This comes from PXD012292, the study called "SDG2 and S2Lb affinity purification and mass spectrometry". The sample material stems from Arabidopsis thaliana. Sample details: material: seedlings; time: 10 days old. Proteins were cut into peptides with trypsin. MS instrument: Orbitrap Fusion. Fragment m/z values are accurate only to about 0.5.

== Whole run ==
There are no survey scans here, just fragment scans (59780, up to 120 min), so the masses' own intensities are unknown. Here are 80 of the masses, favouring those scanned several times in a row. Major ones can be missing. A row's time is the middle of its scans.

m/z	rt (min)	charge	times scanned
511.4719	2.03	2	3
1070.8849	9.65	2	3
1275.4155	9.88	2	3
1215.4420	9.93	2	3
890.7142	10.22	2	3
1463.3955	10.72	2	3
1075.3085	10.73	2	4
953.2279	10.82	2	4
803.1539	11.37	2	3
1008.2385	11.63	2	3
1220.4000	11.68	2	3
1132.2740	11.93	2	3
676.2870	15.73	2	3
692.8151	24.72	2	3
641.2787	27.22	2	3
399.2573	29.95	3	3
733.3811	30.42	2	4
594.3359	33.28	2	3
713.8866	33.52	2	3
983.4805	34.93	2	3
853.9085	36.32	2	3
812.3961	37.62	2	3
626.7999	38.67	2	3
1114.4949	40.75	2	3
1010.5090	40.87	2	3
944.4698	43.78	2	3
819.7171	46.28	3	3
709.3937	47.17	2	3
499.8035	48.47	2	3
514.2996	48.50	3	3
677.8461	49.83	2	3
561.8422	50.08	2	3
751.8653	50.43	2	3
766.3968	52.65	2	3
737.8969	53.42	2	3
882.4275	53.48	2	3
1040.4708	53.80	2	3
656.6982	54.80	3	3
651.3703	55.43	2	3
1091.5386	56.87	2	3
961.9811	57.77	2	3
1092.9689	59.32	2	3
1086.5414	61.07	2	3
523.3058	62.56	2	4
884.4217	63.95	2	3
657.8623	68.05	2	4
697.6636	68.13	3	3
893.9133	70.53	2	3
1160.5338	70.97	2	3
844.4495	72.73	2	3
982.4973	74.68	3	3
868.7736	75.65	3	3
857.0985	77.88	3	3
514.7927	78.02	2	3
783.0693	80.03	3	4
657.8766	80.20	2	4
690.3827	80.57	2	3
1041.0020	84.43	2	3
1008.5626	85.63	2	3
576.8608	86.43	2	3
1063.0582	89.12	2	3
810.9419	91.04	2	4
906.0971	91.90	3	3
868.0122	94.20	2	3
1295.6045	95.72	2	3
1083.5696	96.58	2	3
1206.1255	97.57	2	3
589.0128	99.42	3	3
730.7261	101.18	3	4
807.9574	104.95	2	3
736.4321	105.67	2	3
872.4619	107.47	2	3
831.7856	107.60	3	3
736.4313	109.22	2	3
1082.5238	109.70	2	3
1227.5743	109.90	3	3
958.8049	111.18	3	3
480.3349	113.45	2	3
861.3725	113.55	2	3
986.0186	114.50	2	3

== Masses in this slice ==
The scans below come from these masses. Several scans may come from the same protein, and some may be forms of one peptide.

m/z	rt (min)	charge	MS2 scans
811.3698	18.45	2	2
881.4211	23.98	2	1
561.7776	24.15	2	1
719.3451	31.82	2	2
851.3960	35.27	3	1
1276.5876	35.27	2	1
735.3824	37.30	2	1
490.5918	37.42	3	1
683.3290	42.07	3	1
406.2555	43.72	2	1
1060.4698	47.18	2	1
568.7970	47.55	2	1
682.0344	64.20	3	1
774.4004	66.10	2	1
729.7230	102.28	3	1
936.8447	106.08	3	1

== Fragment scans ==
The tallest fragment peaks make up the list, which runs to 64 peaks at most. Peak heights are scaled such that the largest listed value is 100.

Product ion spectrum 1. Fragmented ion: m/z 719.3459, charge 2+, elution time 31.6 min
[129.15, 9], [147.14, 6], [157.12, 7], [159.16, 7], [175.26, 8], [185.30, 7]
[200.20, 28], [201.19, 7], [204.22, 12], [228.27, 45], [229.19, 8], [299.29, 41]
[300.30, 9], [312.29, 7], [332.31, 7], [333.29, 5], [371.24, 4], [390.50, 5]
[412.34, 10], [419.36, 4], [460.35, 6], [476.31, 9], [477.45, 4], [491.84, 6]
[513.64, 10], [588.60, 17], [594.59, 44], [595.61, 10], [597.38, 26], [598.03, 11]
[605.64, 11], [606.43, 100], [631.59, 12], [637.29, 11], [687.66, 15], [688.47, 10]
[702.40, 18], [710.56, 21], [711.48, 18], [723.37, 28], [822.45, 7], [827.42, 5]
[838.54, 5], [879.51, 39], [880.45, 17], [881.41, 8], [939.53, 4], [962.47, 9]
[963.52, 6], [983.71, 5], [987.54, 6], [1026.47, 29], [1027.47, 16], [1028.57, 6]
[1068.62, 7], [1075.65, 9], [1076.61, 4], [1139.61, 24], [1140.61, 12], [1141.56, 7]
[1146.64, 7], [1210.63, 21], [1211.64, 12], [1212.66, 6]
Identified fragments: y1 +K = 147.14; y2 +G = 204.22; y3 +Q = 332.31; y4 +S = 419.36; y5 +G = 476.31; y7 +SC(cam) = 723.37; y8 +V = 822.45; y9 +G = 879.51; y10 +M(ox) = 1026.47; y11 +L = 1139.61; y12 +A = 1210.63; b2 +NL = 228.27; b3 +A = 299.29; b4 +L = 412.34; b9 = 962.47; y1-H2O = 129.15; a2 = 200.20; precursor-H2O^2+ = 710.56; y9 isotope = 880.45; b9 isotope = 963.52; y10 isotope = 1027.47; y11 isotope = 1140.61; y12 isotope = 1211.64
Likeliest peptide: NLALM(ox)GVSC(cam)GSQGK - 99%
Source protein: Ubiquitin-activating enzyme E1 1 (UBA1, P93028)

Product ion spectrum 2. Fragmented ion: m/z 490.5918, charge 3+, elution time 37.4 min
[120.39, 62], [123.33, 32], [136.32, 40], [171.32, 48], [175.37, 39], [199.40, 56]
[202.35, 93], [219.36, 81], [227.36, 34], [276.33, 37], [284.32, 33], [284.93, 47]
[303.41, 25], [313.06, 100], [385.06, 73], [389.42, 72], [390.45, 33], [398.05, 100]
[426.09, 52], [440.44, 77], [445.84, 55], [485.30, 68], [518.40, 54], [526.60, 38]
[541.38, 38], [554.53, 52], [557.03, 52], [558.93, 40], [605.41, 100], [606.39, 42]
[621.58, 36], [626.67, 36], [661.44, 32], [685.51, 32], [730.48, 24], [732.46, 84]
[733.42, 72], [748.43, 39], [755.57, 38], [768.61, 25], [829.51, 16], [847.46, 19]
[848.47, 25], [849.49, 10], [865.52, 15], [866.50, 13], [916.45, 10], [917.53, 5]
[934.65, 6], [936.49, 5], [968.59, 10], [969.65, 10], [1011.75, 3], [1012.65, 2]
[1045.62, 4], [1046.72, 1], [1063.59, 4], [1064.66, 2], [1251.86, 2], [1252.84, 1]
Identified fragments: y1 +R = 175.37; y2 +T = 276.33; y3 +I = 389.42; y4 +E = 518.40; y5 +S = 605.41; y5^2+ = 303.41; y8 +GSV = 848.47; b4 = 485.30; b8 = 865.52; b10^2+ +SE = 541.38; y9-NH3 = 968.59; b8-H2O = 847.46; b9-H2O = 934.65; b10-H2O = 1063.59; y8 isotope = 849.49; b10-H2O isotope = 1064.66
Likeliest peptide: EELLHGSVSEITR - 99%
Source protein: Conserved oligomeric Golgi complex subunit 2 (AT9943_LOCUS16582, A0A7G2F0N3)

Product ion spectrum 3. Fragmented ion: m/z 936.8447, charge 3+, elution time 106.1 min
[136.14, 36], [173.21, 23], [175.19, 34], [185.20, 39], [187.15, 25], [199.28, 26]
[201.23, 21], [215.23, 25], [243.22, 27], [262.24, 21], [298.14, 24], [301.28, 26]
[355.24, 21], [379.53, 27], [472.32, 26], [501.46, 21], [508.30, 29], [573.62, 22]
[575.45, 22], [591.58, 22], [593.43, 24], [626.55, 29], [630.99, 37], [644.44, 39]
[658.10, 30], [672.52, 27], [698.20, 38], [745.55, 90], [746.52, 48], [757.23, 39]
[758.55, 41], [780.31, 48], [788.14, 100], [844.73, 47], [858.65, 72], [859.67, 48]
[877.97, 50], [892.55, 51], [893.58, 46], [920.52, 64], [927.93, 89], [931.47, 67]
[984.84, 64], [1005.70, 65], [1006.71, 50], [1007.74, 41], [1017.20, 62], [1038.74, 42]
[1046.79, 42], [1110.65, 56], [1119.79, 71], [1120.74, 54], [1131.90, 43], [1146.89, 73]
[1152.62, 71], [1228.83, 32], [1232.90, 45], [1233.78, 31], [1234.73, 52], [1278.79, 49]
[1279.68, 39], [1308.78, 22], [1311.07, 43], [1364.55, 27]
Identified fragments: y1 +R = 175.19; y4 +AIL = 472.32; y5 +T = 573.62; y6 +A = 644.44; y7 +T = 745.55; y8 +I = 858.65; y9 +F = 1005.70; y10 +N = 1119.79; y11 +L = 1232.90; b11 = 1278.79; y6-H2O = 626.55; b5-H2O = 593.43; b3^2+ or y3^2+ = 201.23; Imm-Y = 136.14; y7 isotope = 746.52; y8 isotope = 859.67; y9 isotope = 1006.71; y10 isotope = 1120.74; y11 isotope = 1233.78; b11 isotope = 1279.68
Likeliest peptide: FPRPLQYSSSDPSLLNFITATAILR picked at isotope +1 - 90%
Source protein: Ubiquitin-activating enzyme E1 1 (UBA1, P93028)

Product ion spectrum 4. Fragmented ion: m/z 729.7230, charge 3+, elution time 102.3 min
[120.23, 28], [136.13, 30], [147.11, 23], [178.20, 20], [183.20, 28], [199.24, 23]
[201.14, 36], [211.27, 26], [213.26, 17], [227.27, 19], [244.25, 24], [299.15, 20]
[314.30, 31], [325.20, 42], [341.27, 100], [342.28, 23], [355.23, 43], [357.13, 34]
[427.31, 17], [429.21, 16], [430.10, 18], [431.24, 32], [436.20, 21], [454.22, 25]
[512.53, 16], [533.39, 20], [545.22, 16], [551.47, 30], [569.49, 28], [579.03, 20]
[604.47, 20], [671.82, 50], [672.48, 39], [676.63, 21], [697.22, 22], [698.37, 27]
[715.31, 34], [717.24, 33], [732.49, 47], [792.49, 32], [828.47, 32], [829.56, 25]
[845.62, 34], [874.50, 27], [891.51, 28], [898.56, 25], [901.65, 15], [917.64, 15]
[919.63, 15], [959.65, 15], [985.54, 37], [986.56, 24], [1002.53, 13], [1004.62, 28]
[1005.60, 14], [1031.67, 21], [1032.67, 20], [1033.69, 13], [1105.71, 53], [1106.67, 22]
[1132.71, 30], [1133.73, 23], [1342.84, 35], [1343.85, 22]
Identified fragments: y1 +K = 147.11; y2 +P = 244.25; y3 +P = 341.27; y5 +PL = 551.47; y8 +M(ox)AE = 898.56; y9 +S = 985.54; y10 +F = 1132.71; y12 +PL = 1342.84; y12^2+ = 671.82; b7 = 732.49; b8 +L = 845.62; y2-NH3 = 227.27; y5-H2O = 533.39; b2-NH3 = 199.24; Imm-F = 120.23; y10 isotope = 1133.73; y12 isotope = 1343.85
Likeliest peptide: NTFANLALPLFSM(ox)AEPLPPK - 99%
Source protein: Ubiquitin-activating enzyme E1 1 (UBA1, P93028)

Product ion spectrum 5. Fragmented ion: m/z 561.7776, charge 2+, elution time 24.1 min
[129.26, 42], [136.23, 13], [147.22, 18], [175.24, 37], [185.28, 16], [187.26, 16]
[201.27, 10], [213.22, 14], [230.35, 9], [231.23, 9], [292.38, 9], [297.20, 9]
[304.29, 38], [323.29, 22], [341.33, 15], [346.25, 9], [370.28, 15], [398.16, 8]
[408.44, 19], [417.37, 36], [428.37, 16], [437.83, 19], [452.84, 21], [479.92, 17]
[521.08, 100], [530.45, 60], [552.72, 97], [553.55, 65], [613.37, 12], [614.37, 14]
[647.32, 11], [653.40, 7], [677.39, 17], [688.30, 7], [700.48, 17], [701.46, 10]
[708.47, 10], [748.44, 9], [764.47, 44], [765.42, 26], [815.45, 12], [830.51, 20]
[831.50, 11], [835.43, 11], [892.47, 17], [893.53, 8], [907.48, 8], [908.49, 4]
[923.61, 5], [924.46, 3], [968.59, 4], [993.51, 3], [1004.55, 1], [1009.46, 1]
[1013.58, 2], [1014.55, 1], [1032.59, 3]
Identified fragments: y1 +R = 175.24; y2 +E = 304.29; y3 +L = 417.37; y4 +L = 530.45; y5 +M(ox) = 677.39; y6 +S = 764.47; y7 +Q = 892.47; y8 +T = 993.51; b2 +ET = 231.23; b2-H2O = 213.22; b3-H2O = 341.33; b4-H2O = 428.37; b6-H2O = 688.30; precursor-H2O^2+ = 552.72; y6 isotope = 765.42; y7 isotope = 893.53
Likeliest peptide: ETQSM(ox)LLER - 99%
Source protein: Conserved oligomeric Golgi complex subunit 2 (AT9943_LOCUS16582, A0A7G2F0N3)

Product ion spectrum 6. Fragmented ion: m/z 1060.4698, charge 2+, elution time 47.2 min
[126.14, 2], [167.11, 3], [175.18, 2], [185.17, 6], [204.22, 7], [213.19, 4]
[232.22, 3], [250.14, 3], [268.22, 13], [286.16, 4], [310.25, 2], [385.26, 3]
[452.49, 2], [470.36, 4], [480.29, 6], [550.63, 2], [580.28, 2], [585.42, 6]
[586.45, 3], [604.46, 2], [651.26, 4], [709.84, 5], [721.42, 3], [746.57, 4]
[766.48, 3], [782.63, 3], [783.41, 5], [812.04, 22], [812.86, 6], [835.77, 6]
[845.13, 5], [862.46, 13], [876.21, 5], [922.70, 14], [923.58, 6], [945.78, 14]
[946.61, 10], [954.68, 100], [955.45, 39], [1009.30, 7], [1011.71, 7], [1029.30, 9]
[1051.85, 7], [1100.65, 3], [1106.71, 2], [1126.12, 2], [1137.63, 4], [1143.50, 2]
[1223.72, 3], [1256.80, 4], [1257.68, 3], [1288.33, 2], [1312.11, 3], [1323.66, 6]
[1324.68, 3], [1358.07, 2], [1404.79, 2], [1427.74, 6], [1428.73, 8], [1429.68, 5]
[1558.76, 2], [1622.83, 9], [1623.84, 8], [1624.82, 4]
Identified fragments: y1 +R = 175.18; y2 +G = 232.22; y5 +NSM(ox) = 580.28; y6 +A = 651.26; y7 +D = 766.48; y10 +QNE = 1137.63; y11 +W = 1323.66; y14 +PSD = 1622.83; y14^2+ = 812.04; y15^2+ +T = 862.46; y17^2+ +PS = 954.68; b2 +VL = 213.19; b3 +P = 310.25; y17-H2O^2+ = 945.78; b5-H2O = 480.29; a2 = 185.17; a5 = 470.36; y11 isotope = 1324.68; y14 isotope = 1623.84
Likeliest peptide: VLPSTPSDWQNEDANSM(ox)GR - 99%
Source protein: Conserved oligomeric Golgi complex subunit 2 (AT9943_LOCUS16582, A0A7G2F0N3)

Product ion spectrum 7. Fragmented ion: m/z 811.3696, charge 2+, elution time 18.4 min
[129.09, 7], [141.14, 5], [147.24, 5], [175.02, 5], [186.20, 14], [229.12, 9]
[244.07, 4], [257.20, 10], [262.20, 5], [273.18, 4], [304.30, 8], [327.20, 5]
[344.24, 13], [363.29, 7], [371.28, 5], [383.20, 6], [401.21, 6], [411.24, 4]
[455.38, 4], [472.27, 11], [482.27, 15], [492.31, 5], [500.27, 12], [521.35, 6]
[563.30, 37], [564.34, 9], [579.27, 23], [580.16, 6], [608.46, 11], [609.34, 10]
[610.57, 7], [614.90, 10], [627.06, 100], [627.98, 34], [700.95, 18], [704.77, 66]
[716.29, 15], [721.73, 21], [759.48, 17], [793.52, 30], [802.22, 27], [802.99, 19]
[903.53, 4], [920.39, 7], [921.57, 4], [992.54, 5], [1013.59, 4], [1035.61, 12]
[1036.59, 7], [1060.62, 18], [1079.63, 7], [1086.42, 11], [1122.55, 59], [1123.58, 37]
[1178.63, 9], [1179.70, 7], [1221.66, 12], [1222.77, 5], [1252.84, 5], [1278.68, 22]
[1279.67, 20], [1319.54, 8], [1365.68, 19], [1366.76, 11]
Identified fragments: y1 +K = 147.24; y2 +D = 262.20; y3 +T = 363.29; y4 +E = 492.31; y5 +S = 579.27; y8 +QNV = 920.39; y9 +D = 1035.61; y10 +S = 1122.55; y11 +V = 1221.66; y12 +G = 1278.68; y13 +S = 1365.68; b3 +GGA = 186.20; b4 +A = 257.20; b5 +S = 344.24; b6 +G = 401.21; b7 +V = 500.27; y1-H2O = 129.09; y8-NH3 = 903.53; b5-NH3 = 327.20; b6-H2O = 383.20; b7-H2O = 482.27; a4 = 229.12; a7 = 472.27; precursor-H2O^2+ = 802.22; y5 isotope = 580.16; y8 isotope = 921.57; y9 isotope = 1036.59; y10 isotope = 1123.58; y11 isotope = 1222.77; y12 isotope = 1279.67; y13 isotope = 1366.76
Likeliest peptide: GGAASGVSDQNVSETDK - 99%
Source protein: Conserved oligomeric Golgi complex subunit 2 (AT9943_LOCUS16582, A0A7G2F0N3)

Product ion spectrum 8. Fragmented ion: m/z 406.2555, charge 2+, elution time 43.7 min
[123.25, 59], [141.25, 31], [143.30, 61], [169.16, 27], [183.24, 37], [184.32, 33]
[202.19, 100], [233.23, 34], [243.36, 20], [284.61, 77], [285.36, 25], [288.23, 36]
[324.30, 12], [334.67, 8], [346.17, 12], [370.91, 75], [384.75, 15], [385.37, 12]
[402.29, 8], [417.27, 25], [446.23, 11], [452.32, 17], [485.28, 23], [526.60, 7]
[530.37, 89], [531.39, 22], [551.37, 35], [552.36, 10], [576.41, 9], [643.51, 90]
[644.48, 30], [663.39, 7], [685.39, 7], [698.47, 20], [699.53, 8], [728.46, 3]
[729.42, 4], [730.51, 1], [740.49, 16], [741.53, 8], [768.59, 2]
Identified fragments: y2 +LR = 288.23; y3 +E = 417.27; y4 +L = 530.37; y5 +L = 643.51; y6 +P = 740.49; y6^2+ = 370.91; b2 +AP = 169.16; a2 = 141.25; y4 isotope = 531.39; y5 isotope = 644.48; y6 isotope = 741.53
Likeliest peptide: APLLELR - 99%
Source protein: Conserved oligomeric Golgi complex subunit 2 (AT9943_LOCUS16582, A0A7G2F0N3)

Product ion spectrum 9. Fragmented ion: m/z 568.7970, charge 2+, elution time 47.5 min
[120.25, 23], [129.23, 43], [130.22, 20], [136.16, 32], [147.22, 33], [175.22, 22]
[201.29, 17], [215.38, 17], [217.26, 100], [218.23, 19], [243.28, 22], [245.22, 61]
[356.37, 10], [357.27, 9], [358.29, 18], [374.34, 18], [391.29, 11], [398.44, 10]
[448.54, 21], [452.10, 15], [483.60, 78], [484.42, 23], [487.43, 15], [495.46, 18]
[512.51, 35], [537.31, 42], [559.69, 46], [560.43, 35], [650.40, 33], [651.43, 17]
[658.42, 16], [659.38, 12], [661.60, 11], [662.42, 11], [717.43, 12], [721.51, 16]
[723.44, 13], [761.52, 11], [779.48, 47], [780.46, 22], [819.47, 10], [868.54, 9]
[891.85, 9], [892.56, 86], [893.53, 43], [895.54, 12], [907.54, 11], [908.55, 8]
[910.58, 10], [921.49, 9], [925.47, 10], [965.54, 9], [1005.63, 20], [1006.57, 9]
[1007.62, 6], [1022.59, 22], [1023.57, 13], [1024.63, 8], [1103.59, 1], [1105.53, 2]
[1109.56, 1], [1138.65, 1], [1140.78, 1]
Identified fragments: y1 +K = 147.22; y5 = 537.31; y6 +I = 650.40; y7 +E = 779.48; y8 +L = 892.56; y9 +L = 1005.63; b2 +ML = 245.22; b3 +L = 358.29; b4 +E = 487.43; y1-H2O = 129.23; a2 = 217.26; precursor-H2O^2+ = 559.69; y6 isotope = 651.43; y7 isotope = 780.46; y8 isotope = 893.53; y9 isotope = 1006.57
Likeliest peptide: MLLEISSTDK - 95%
Source protein: Conserved oligomeric Golgi complex subunit 2 (AT9943_LOCUS16582, A0A7G2F0N3)

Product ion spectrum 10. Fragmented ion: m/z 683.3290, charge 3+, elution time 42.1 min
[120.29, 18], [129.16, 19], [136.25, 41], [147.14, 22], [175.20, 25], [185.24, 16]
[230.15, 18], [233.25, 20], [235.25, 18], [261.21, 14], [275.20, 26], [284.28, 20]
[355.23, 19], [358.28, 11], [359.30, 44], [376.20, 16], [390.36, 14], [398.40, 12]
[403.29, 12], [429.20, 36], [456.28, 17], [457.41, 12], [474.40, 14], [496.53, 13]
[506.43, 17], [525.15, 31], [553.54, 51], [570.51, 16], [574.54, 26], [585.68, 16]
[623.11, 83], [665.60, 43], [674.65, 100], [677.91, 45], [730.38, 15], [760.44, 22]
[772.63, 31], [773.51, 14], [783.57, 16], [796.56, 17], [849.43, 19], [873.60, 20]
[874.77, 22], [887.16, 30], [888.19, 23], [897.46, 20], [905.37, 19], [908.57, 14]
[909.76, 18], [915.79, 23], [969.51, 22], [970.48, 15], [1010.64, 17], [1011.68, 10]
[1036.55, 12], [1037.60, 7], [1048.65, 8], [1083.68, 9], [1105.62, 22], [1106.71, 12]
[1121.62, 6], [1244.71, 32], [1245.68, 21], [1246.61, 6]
Identified fragments: y1 +R = 175.20; y4 +GAS = 390.36; y5 +Y = 553.54; y7 +EN = 796.56; y8 +T = 897.46; y9 +L = 1010.64; y10^2+ +H = 574.54; y11 +P = 1244.71; y11^2+ = 623.11; y14^2+ +SVI = 772.63; y16^2+ +TQ = 887.16; b2 +C(cam)N = 275.20; b3 +T = 376.20; b3-H2O = 358.28; Imm-Y = 136.25; y9 isotope = 1011.68; y11 isotope = 1245.68
Likeliest peptide: C(cam)NTQSVIPHLTENYGASR picked at isotope +1 - 99%
Source protein: Ubiquitin-activating enzyme E1 1 (UBA1, P93028)

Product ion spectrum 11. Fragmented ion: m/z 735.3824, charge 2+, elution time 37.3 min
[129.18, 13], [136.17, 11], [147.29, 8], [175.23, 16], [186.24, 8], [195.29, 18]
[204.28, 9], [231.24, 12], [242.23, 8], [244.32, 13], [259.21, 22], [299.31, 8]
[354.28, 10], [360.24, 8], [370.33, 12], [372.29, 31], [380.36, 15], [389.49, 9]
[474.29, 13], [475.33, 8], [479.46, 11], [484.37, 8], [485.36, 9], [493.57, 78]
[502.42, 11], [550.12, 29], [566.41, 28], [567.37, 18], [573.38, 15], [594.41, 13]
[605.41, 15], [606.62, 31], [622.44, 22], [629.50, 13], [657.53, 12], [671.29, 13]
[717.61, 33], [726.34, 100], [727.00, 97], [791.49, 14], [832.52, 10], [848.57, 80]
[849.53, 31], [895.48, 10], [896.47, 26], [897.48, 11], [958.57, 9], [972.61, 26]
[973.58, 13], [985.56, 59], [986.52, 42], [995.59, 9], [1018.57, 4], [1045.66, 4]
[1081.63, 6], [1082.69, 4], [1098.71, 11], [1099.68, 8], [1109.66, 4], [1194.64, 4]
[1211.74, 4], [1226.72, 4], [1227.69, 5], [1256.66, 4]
The same neutral mass as scan 2, in a different charge state and at about the same time. The peaks in common include scan 2's b4, y1, y3, y5 and y8.
Identified fragments: y1 +R = 175.23; y3 +IT = 389.49; y5 +SE = 605.41; y7 +SV = 791.49; y8 +G = 848.57; y9 +H = 985.56; y9^2+ = 493.57; y10 +L = 1098.71; y10^2+ = 550.12; y11 +L = 1211.74; y11^2+ = 606.62; b2 +EE = 259.21; b3 +L = 372.29; b4 +L = 485.36; b5 +H = 622.44; b11 = 1194.64; y9-H2O^2+ = 484.37; b3-H2O = 354.28; a2 = 231.24; a5 = 594.41; precursor-H2O^2+ = 726.34; y8 isotope = 849.53; y9 isotope = 986.52; y10 isotope = 1099.68
Likeliest peptide: EELLHGSVSEITR - 99%
Source protein: Conserved oligomeric Golgi complex subunit 2 (AT9943_LOCUS16582, A0A7G2F0N3)

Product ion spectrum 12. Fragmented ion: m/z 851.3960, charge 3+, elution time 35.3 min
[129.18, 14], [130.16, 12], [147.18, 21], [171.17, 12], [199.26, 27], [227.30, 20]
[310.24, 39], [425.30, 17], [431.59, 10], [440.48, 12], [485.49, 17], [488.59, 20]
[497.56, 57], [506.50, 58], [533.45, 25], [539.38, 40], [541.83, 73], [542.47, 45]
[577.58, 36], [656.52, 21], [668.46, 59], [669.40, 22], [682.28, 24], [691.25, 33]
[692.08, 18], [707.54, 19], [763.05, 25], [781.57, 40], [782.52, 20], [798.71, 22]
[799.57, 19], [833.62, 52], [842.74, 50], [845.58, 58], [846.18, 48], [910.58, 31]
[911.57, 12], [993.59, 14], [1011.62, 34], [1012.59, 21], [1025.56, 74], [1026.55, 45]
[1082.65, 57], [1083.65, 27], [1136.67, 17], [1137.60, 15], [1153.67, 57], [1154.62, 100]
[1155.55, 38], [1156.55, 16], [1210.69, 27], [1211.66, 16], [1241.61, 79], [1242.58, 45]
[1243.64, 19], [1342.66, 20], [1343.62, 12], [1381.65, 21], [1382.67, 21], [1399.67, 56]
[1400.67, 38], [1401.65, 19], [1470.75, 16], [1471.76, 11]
Identified fragments: y1 +K = 147.18; y2 +Y = 310.24; y3 +D = 425.30; y4 +N = 539.38; y5 +E = 668.46; y6 +L = 781.57; y7 +E = 910.58; y8 +D = 1025.56; y9 +E = 1154.62; y10 +S = 1241.61; y11 +T = 1342.66; y12 +G = 1399.67; y13 +A = 1470.75; b2 +II = 227.30; b9 = 1011.62; b9^2+ = 506.50; b10 +A = 1082.65; b10^2+ = 541.83; b11 +A = 1153.67; b11^2+ = 577.58; b12 +G = 1210.69; b13^2+ +T = 656.52; y1-H2O = 129.18; y12-H2O = 1381.65; b9-H2O = 993.59; a2 = 199.26; b11-NH3 or y9-H2O = 1136.67; precursor-H2O^3+ = 845.58; y5 isotope = 669.40; y6 isotope = 782.52; y7 isotope = 911.57; b9 isotope = 1012.59; y8 isotope = 1026.55; b10 isotope = 1083.65; y9 isotope = 1155.55; b12 isotope = 1211.66; y10 isotope = 1242.58; y11 isotope = 1343.62; y12-H2O isotope = 1382.67; y12 isotope = 1400.67; y13 isotope = 1471.76
Likeliest peptide: IITHETTTNAAGTSEDELENDYK - 99%
Source protein: Conserved oligomeric Golgi complex subunit 2 (AT9943_LOCUS16582, A0A7G2F0N3)

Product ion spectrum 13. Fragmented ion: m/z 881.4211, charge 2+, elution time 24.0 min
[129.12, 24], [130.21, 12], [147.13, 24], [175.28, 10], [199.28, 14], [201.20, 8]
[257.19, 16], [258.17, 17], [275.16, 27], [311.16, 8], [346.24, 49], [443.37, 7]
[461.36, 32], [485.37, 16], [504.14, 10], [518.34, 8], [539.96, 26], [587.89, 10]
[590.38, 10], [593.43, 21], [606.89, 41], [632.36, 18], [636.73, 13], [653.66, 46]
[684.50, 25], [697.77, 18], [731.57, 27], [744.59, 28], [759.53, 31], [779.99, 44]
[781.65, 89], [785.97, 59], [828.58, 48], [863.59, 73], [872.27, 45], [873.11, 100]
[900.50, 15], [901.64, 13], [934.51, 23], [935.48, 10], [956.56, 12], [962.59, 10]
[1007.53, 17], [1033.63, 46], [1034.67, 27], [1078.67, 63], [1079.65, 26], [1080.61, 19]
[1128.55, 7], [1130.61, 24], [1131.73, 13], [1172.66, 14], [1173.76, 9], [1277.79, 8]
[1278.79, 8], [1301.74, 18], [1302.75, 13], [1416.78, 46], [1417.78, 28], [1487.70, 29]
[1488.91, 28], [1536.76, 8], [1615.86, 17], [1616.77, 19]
Identified fragments: y1 +K = 147.13; y2 +Q = 275.16; y3 +A = 346.24; y4 +D = 461.36; y5 +E = 590.38; y8 +GSE = 863.59; y9 +A = 934.51; y10 +V = 1033.63; y11 +P = 1130.61; y12 +F = 1277.79; y15^2+ +AGR = 781.65; b2 +AE = 201.20; b5 +AGR = 485.37; b6 +F = 632.36; b8 +PV = 828.58; b10 +AG = 956.56; b12 +SE = 1172.66; b13 +E = 1301.74; b14 +D = 1416.78; b15 +A = 1487.70; b15^2+ = 744.59; b16 +Q = 1615.86; y2-H2O = 257.19; y2-NH3 = 258.17; y4-H2O = 443.37; b4-H2O = 311.16; precursor-H2O^2+ = 872.27; y9 isotope = 935.48; y10 isotope = 1034.67; y11 isotope = 1131.73; b12 isotope = 1173.76; b13 isotope = 1302.75; b14 isotope = 1417.78; b16 isotope = 1616.77
Likeliest peptide: AEAGRFPVAGSEEDAQK - 99%
Source protein: Ubiquitin-activating enzyme E1 1 (UBA1, P93028)

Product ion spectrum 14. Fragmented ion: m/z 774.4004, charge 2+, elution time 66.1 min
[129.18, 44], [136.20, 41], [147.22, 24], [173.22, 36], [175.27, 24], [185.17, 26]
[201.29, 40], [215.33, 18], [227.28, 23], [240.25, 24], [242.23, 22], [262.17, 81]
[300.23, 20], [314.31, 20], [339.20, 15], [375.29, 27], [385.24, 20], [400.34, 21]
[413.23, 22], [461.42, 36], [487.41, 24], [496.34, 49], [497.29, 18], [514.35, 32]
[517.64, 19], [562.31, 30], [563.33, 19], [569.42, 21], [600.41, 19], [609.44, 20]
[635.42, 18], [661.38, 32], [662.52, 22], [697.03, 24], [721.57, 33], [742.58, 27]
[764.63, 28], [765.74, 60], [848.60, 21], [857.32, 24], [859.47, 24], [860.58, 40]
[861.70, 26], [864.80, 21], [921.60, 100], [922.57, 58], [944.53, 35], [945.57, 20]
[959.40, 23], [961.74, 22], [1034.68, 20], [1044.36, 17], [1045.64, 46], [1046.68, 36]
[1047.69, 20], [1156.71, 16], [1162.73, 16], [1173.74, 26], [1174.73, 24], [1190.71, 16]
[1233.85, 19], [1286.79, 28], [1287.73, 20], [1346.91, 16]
Identified fragments: y1 +K = 147.22; y5 = 562.31; y9 = 944.53; y10 +T = 1045.64; y11 +Q = 1173.74; y12 +L = 1286.79; b3 +NM(ox)L = 375.29; y1-H2O = 129.18; y11-NH3 = 1156.71; y2 or b2 = 262.17; y6 or b6 = 661.38; precursor-H2O^2+ = 765.74; y9 isotope = 945.57; y10 isotope = 1046.68; y11 isotope = 1174.73; y12 isotope = 1287.73
Likeliest peptide: NM(ox)LQTGLIVGGWDK - 99%
Source protein: Proteasome subunit beta type-6 (PBA1, Q8LD27)

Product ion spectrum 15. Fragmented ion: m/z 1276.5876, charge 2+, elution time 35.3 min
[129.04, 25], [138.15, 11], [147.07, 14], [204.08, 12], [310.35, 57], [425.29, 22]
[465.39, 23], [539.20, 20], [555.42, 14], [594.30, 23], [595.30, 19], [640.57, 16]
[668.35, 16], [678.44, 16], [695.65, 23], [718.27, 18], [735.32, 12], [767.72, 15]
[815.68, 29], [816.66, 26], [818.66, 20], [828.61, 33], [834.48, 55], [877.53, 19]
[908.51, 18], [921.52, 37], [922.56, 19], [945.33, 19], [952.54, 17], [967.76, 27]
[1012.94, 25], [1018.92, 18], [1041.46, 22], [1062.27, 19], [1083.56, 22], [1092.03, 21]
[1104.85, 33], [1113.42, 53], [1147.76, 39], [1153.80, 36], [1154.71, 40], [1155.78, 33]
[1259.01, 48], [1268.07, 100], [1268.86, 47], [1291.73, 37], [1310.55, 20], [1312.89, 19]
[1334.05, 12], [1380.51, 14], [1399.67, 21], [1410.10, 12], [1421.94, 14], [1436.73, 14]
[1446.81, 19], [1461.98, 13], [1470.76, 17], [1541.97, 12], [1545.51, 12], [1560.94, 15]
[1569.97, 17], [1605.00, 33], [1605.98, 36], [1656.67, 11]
The same neutral mass as scan 12, at another charge and at about the same time. Shared peaks include scan 12's y1, y2, y3, y4, y5, y9, y12 and y13.
Identified fragments: y1 +K = 147.07; y2 +Y = 310.35; y3 +D = 425.29; y4 +N = 539.20; y5 +E = 668.35; y9 = 1154.71; y12 +GTS = 1399.67; y13 +A = 1470.76; y14 +A = 1541.97; y15^2+ +N = 828.61; y20^2+ = 1113.42; b4 = 465.39; b5 +E = 594.30; b6 +T = 695.65; b11 = 1153.80; precursor-H2O^2+ = 1268.07; y9 isotope = 1155.78
Likeliest peptide: IITHETTTNAAGTSEDELENDYK - 99%
Source protein: Conserved oligomeric Golgi complex subunit 2 (AT9943_LOCUS16582, A0A7G2F0N3)

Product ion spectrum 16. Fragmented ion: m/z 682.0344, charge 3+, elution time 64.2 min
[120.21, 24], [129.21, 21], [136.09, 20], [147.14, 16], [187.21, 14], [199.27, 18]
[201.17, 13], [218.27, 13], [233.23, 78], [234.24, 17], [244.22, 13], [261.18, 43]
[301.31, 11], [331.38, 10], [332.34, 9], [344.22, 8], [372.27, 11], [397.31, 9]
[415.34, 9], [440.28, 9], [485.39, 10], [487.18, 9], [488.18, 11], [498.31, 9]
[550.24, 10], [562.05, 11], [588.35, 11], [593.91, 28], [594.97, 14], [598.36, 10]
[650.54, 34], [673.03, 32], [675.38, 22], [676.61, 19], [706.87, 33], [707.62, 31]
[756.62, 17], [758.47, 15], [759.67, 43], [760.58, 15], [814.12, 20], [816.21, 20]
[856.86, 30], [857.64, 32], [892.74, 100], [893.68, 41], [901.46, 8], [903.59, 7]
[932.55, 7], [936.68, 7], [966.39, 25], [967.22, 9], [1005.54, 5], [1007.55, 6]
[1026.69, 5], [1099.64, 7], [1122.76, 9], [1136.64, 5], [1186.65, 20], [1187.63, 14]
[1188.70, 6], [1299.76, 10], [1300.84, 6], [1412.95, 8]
Identified fragments: y1 +K = 147.14; y2 +A = 218.27; y3 +I = 331.38; y6 +GAE = 588.35; y8 +GL = 758.47; y11 +GM(ox)H = 1099.64; y11^2+ = 550.24; y12 +S = 1186.65; y12^2+ = 593.91; y13 +I = 1299.76; y13^2+ = 650.54; y14 +L = 1412.95; y14^2+ = 706.87; y15^2+ +V = 756.62; y17^2+ +SN = 856.86; y18^2+ +A = 892.74; y19^2+ +F = 966.39; b2 +LF = 261.18; b17^2+ = 857.64; y1-H2O = 129.21; y2-NH3 = 201.17; a2 = 233.23; Imm-F = 120.21; y12 isotope = 1187.63; y13 isotope = 1300.84
Likeliest peptide: LFASNVLISGM(ox)HGLGAEIAK - 99%
Source protein: Ubiquitin-activating enzyme E1 1 (UBA1, P93028)

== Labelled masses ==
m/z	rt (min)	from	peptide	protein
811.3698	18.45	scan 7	GGAASGVSDQNVSETDK	Conserved oligomeric Golgi complex subunit 2 (A0A7G2F0N3)
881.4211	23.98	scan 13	AEAGRFPVAGSEEDAQK	UBA1
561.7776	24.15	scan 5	ETQSM(ox)LLER	Conserved oligomeric Golgi complex subunit 2 (A0A7G2F0N3)
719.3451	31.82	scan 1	NLALM(ox)GVSC(cam)GSQGK	UBA1
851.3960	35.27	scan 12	IITHETTTNAAGTSEDELENDYK	Conserved oligomeric Golgi complex subunit 2 (A0A7G2F0N3)
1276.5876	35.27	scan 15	IITHETTTNAAGTSEDELENDYK	Conserved oligomeric Golgi complex subunit 2 (A0A7G2F0N3)
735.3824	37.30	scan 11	EELLHGSVSEITR	Conserved oligomeric Golgi complex subunit 2 (A0A7G2F0N3)
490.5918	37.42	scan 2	EELLHGSVSEITR	Conserved oligomeric Golgi complex subunit 2 (A0A7G2F0N3)
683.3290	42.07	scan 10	C(cam)NTQSVIPHLTENYGASR picked at isotope +1	UBA1
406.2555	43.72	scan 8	APLLELR	Conserved oligomeric Golgi complex subunit 2 (A0A7G2F0N3)
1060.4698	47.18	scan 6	VLPSTPSDWQNEDANSM(ox)GR	Conserved oligomeric Golgi complex subunit 2 (A0A7G2F0N3)
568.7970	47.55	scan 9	MLLEISSTDK	Conserved oligomeric Golgi complex subunit 2 (A0A7G2F0N3)
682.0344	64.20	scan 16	LFASNVLISGM(ox)HGLGAEIAK	UBA1
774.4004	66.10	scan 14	NM(ox)LQTGLIVGGWDK	PBA1
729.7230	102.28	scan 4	NTFANLALPLFSM(ox)AEPLPPK	UBA1
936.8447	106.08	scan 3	FPRPLQYSSSDPSLLNFITATAILR picked at isotope +1	UBA1

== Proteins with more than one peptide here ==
- Scans 1, 3, 4, 10, 13 and 16: 6 peptides of Ubiquitin-activating enzyme E1 1 (UBA1, P93028). These scans cover residues 93-112, 368-384, 510-523, 629-646, 773-797 and 955-974 of its 1080 residues.
- Scans 2, 5, 6, 7, 8, 9, 11, 12 and 15: 7 peptides of Conserved oligomeric Golgi complex subunit 2 (AT9943_LOCUS16582, A0A7G2F0N3). These scans cover residues 106-112, 165-183, 201-209, 296-318, 330-339, 650-662 and 693-709 of its 1224 residues.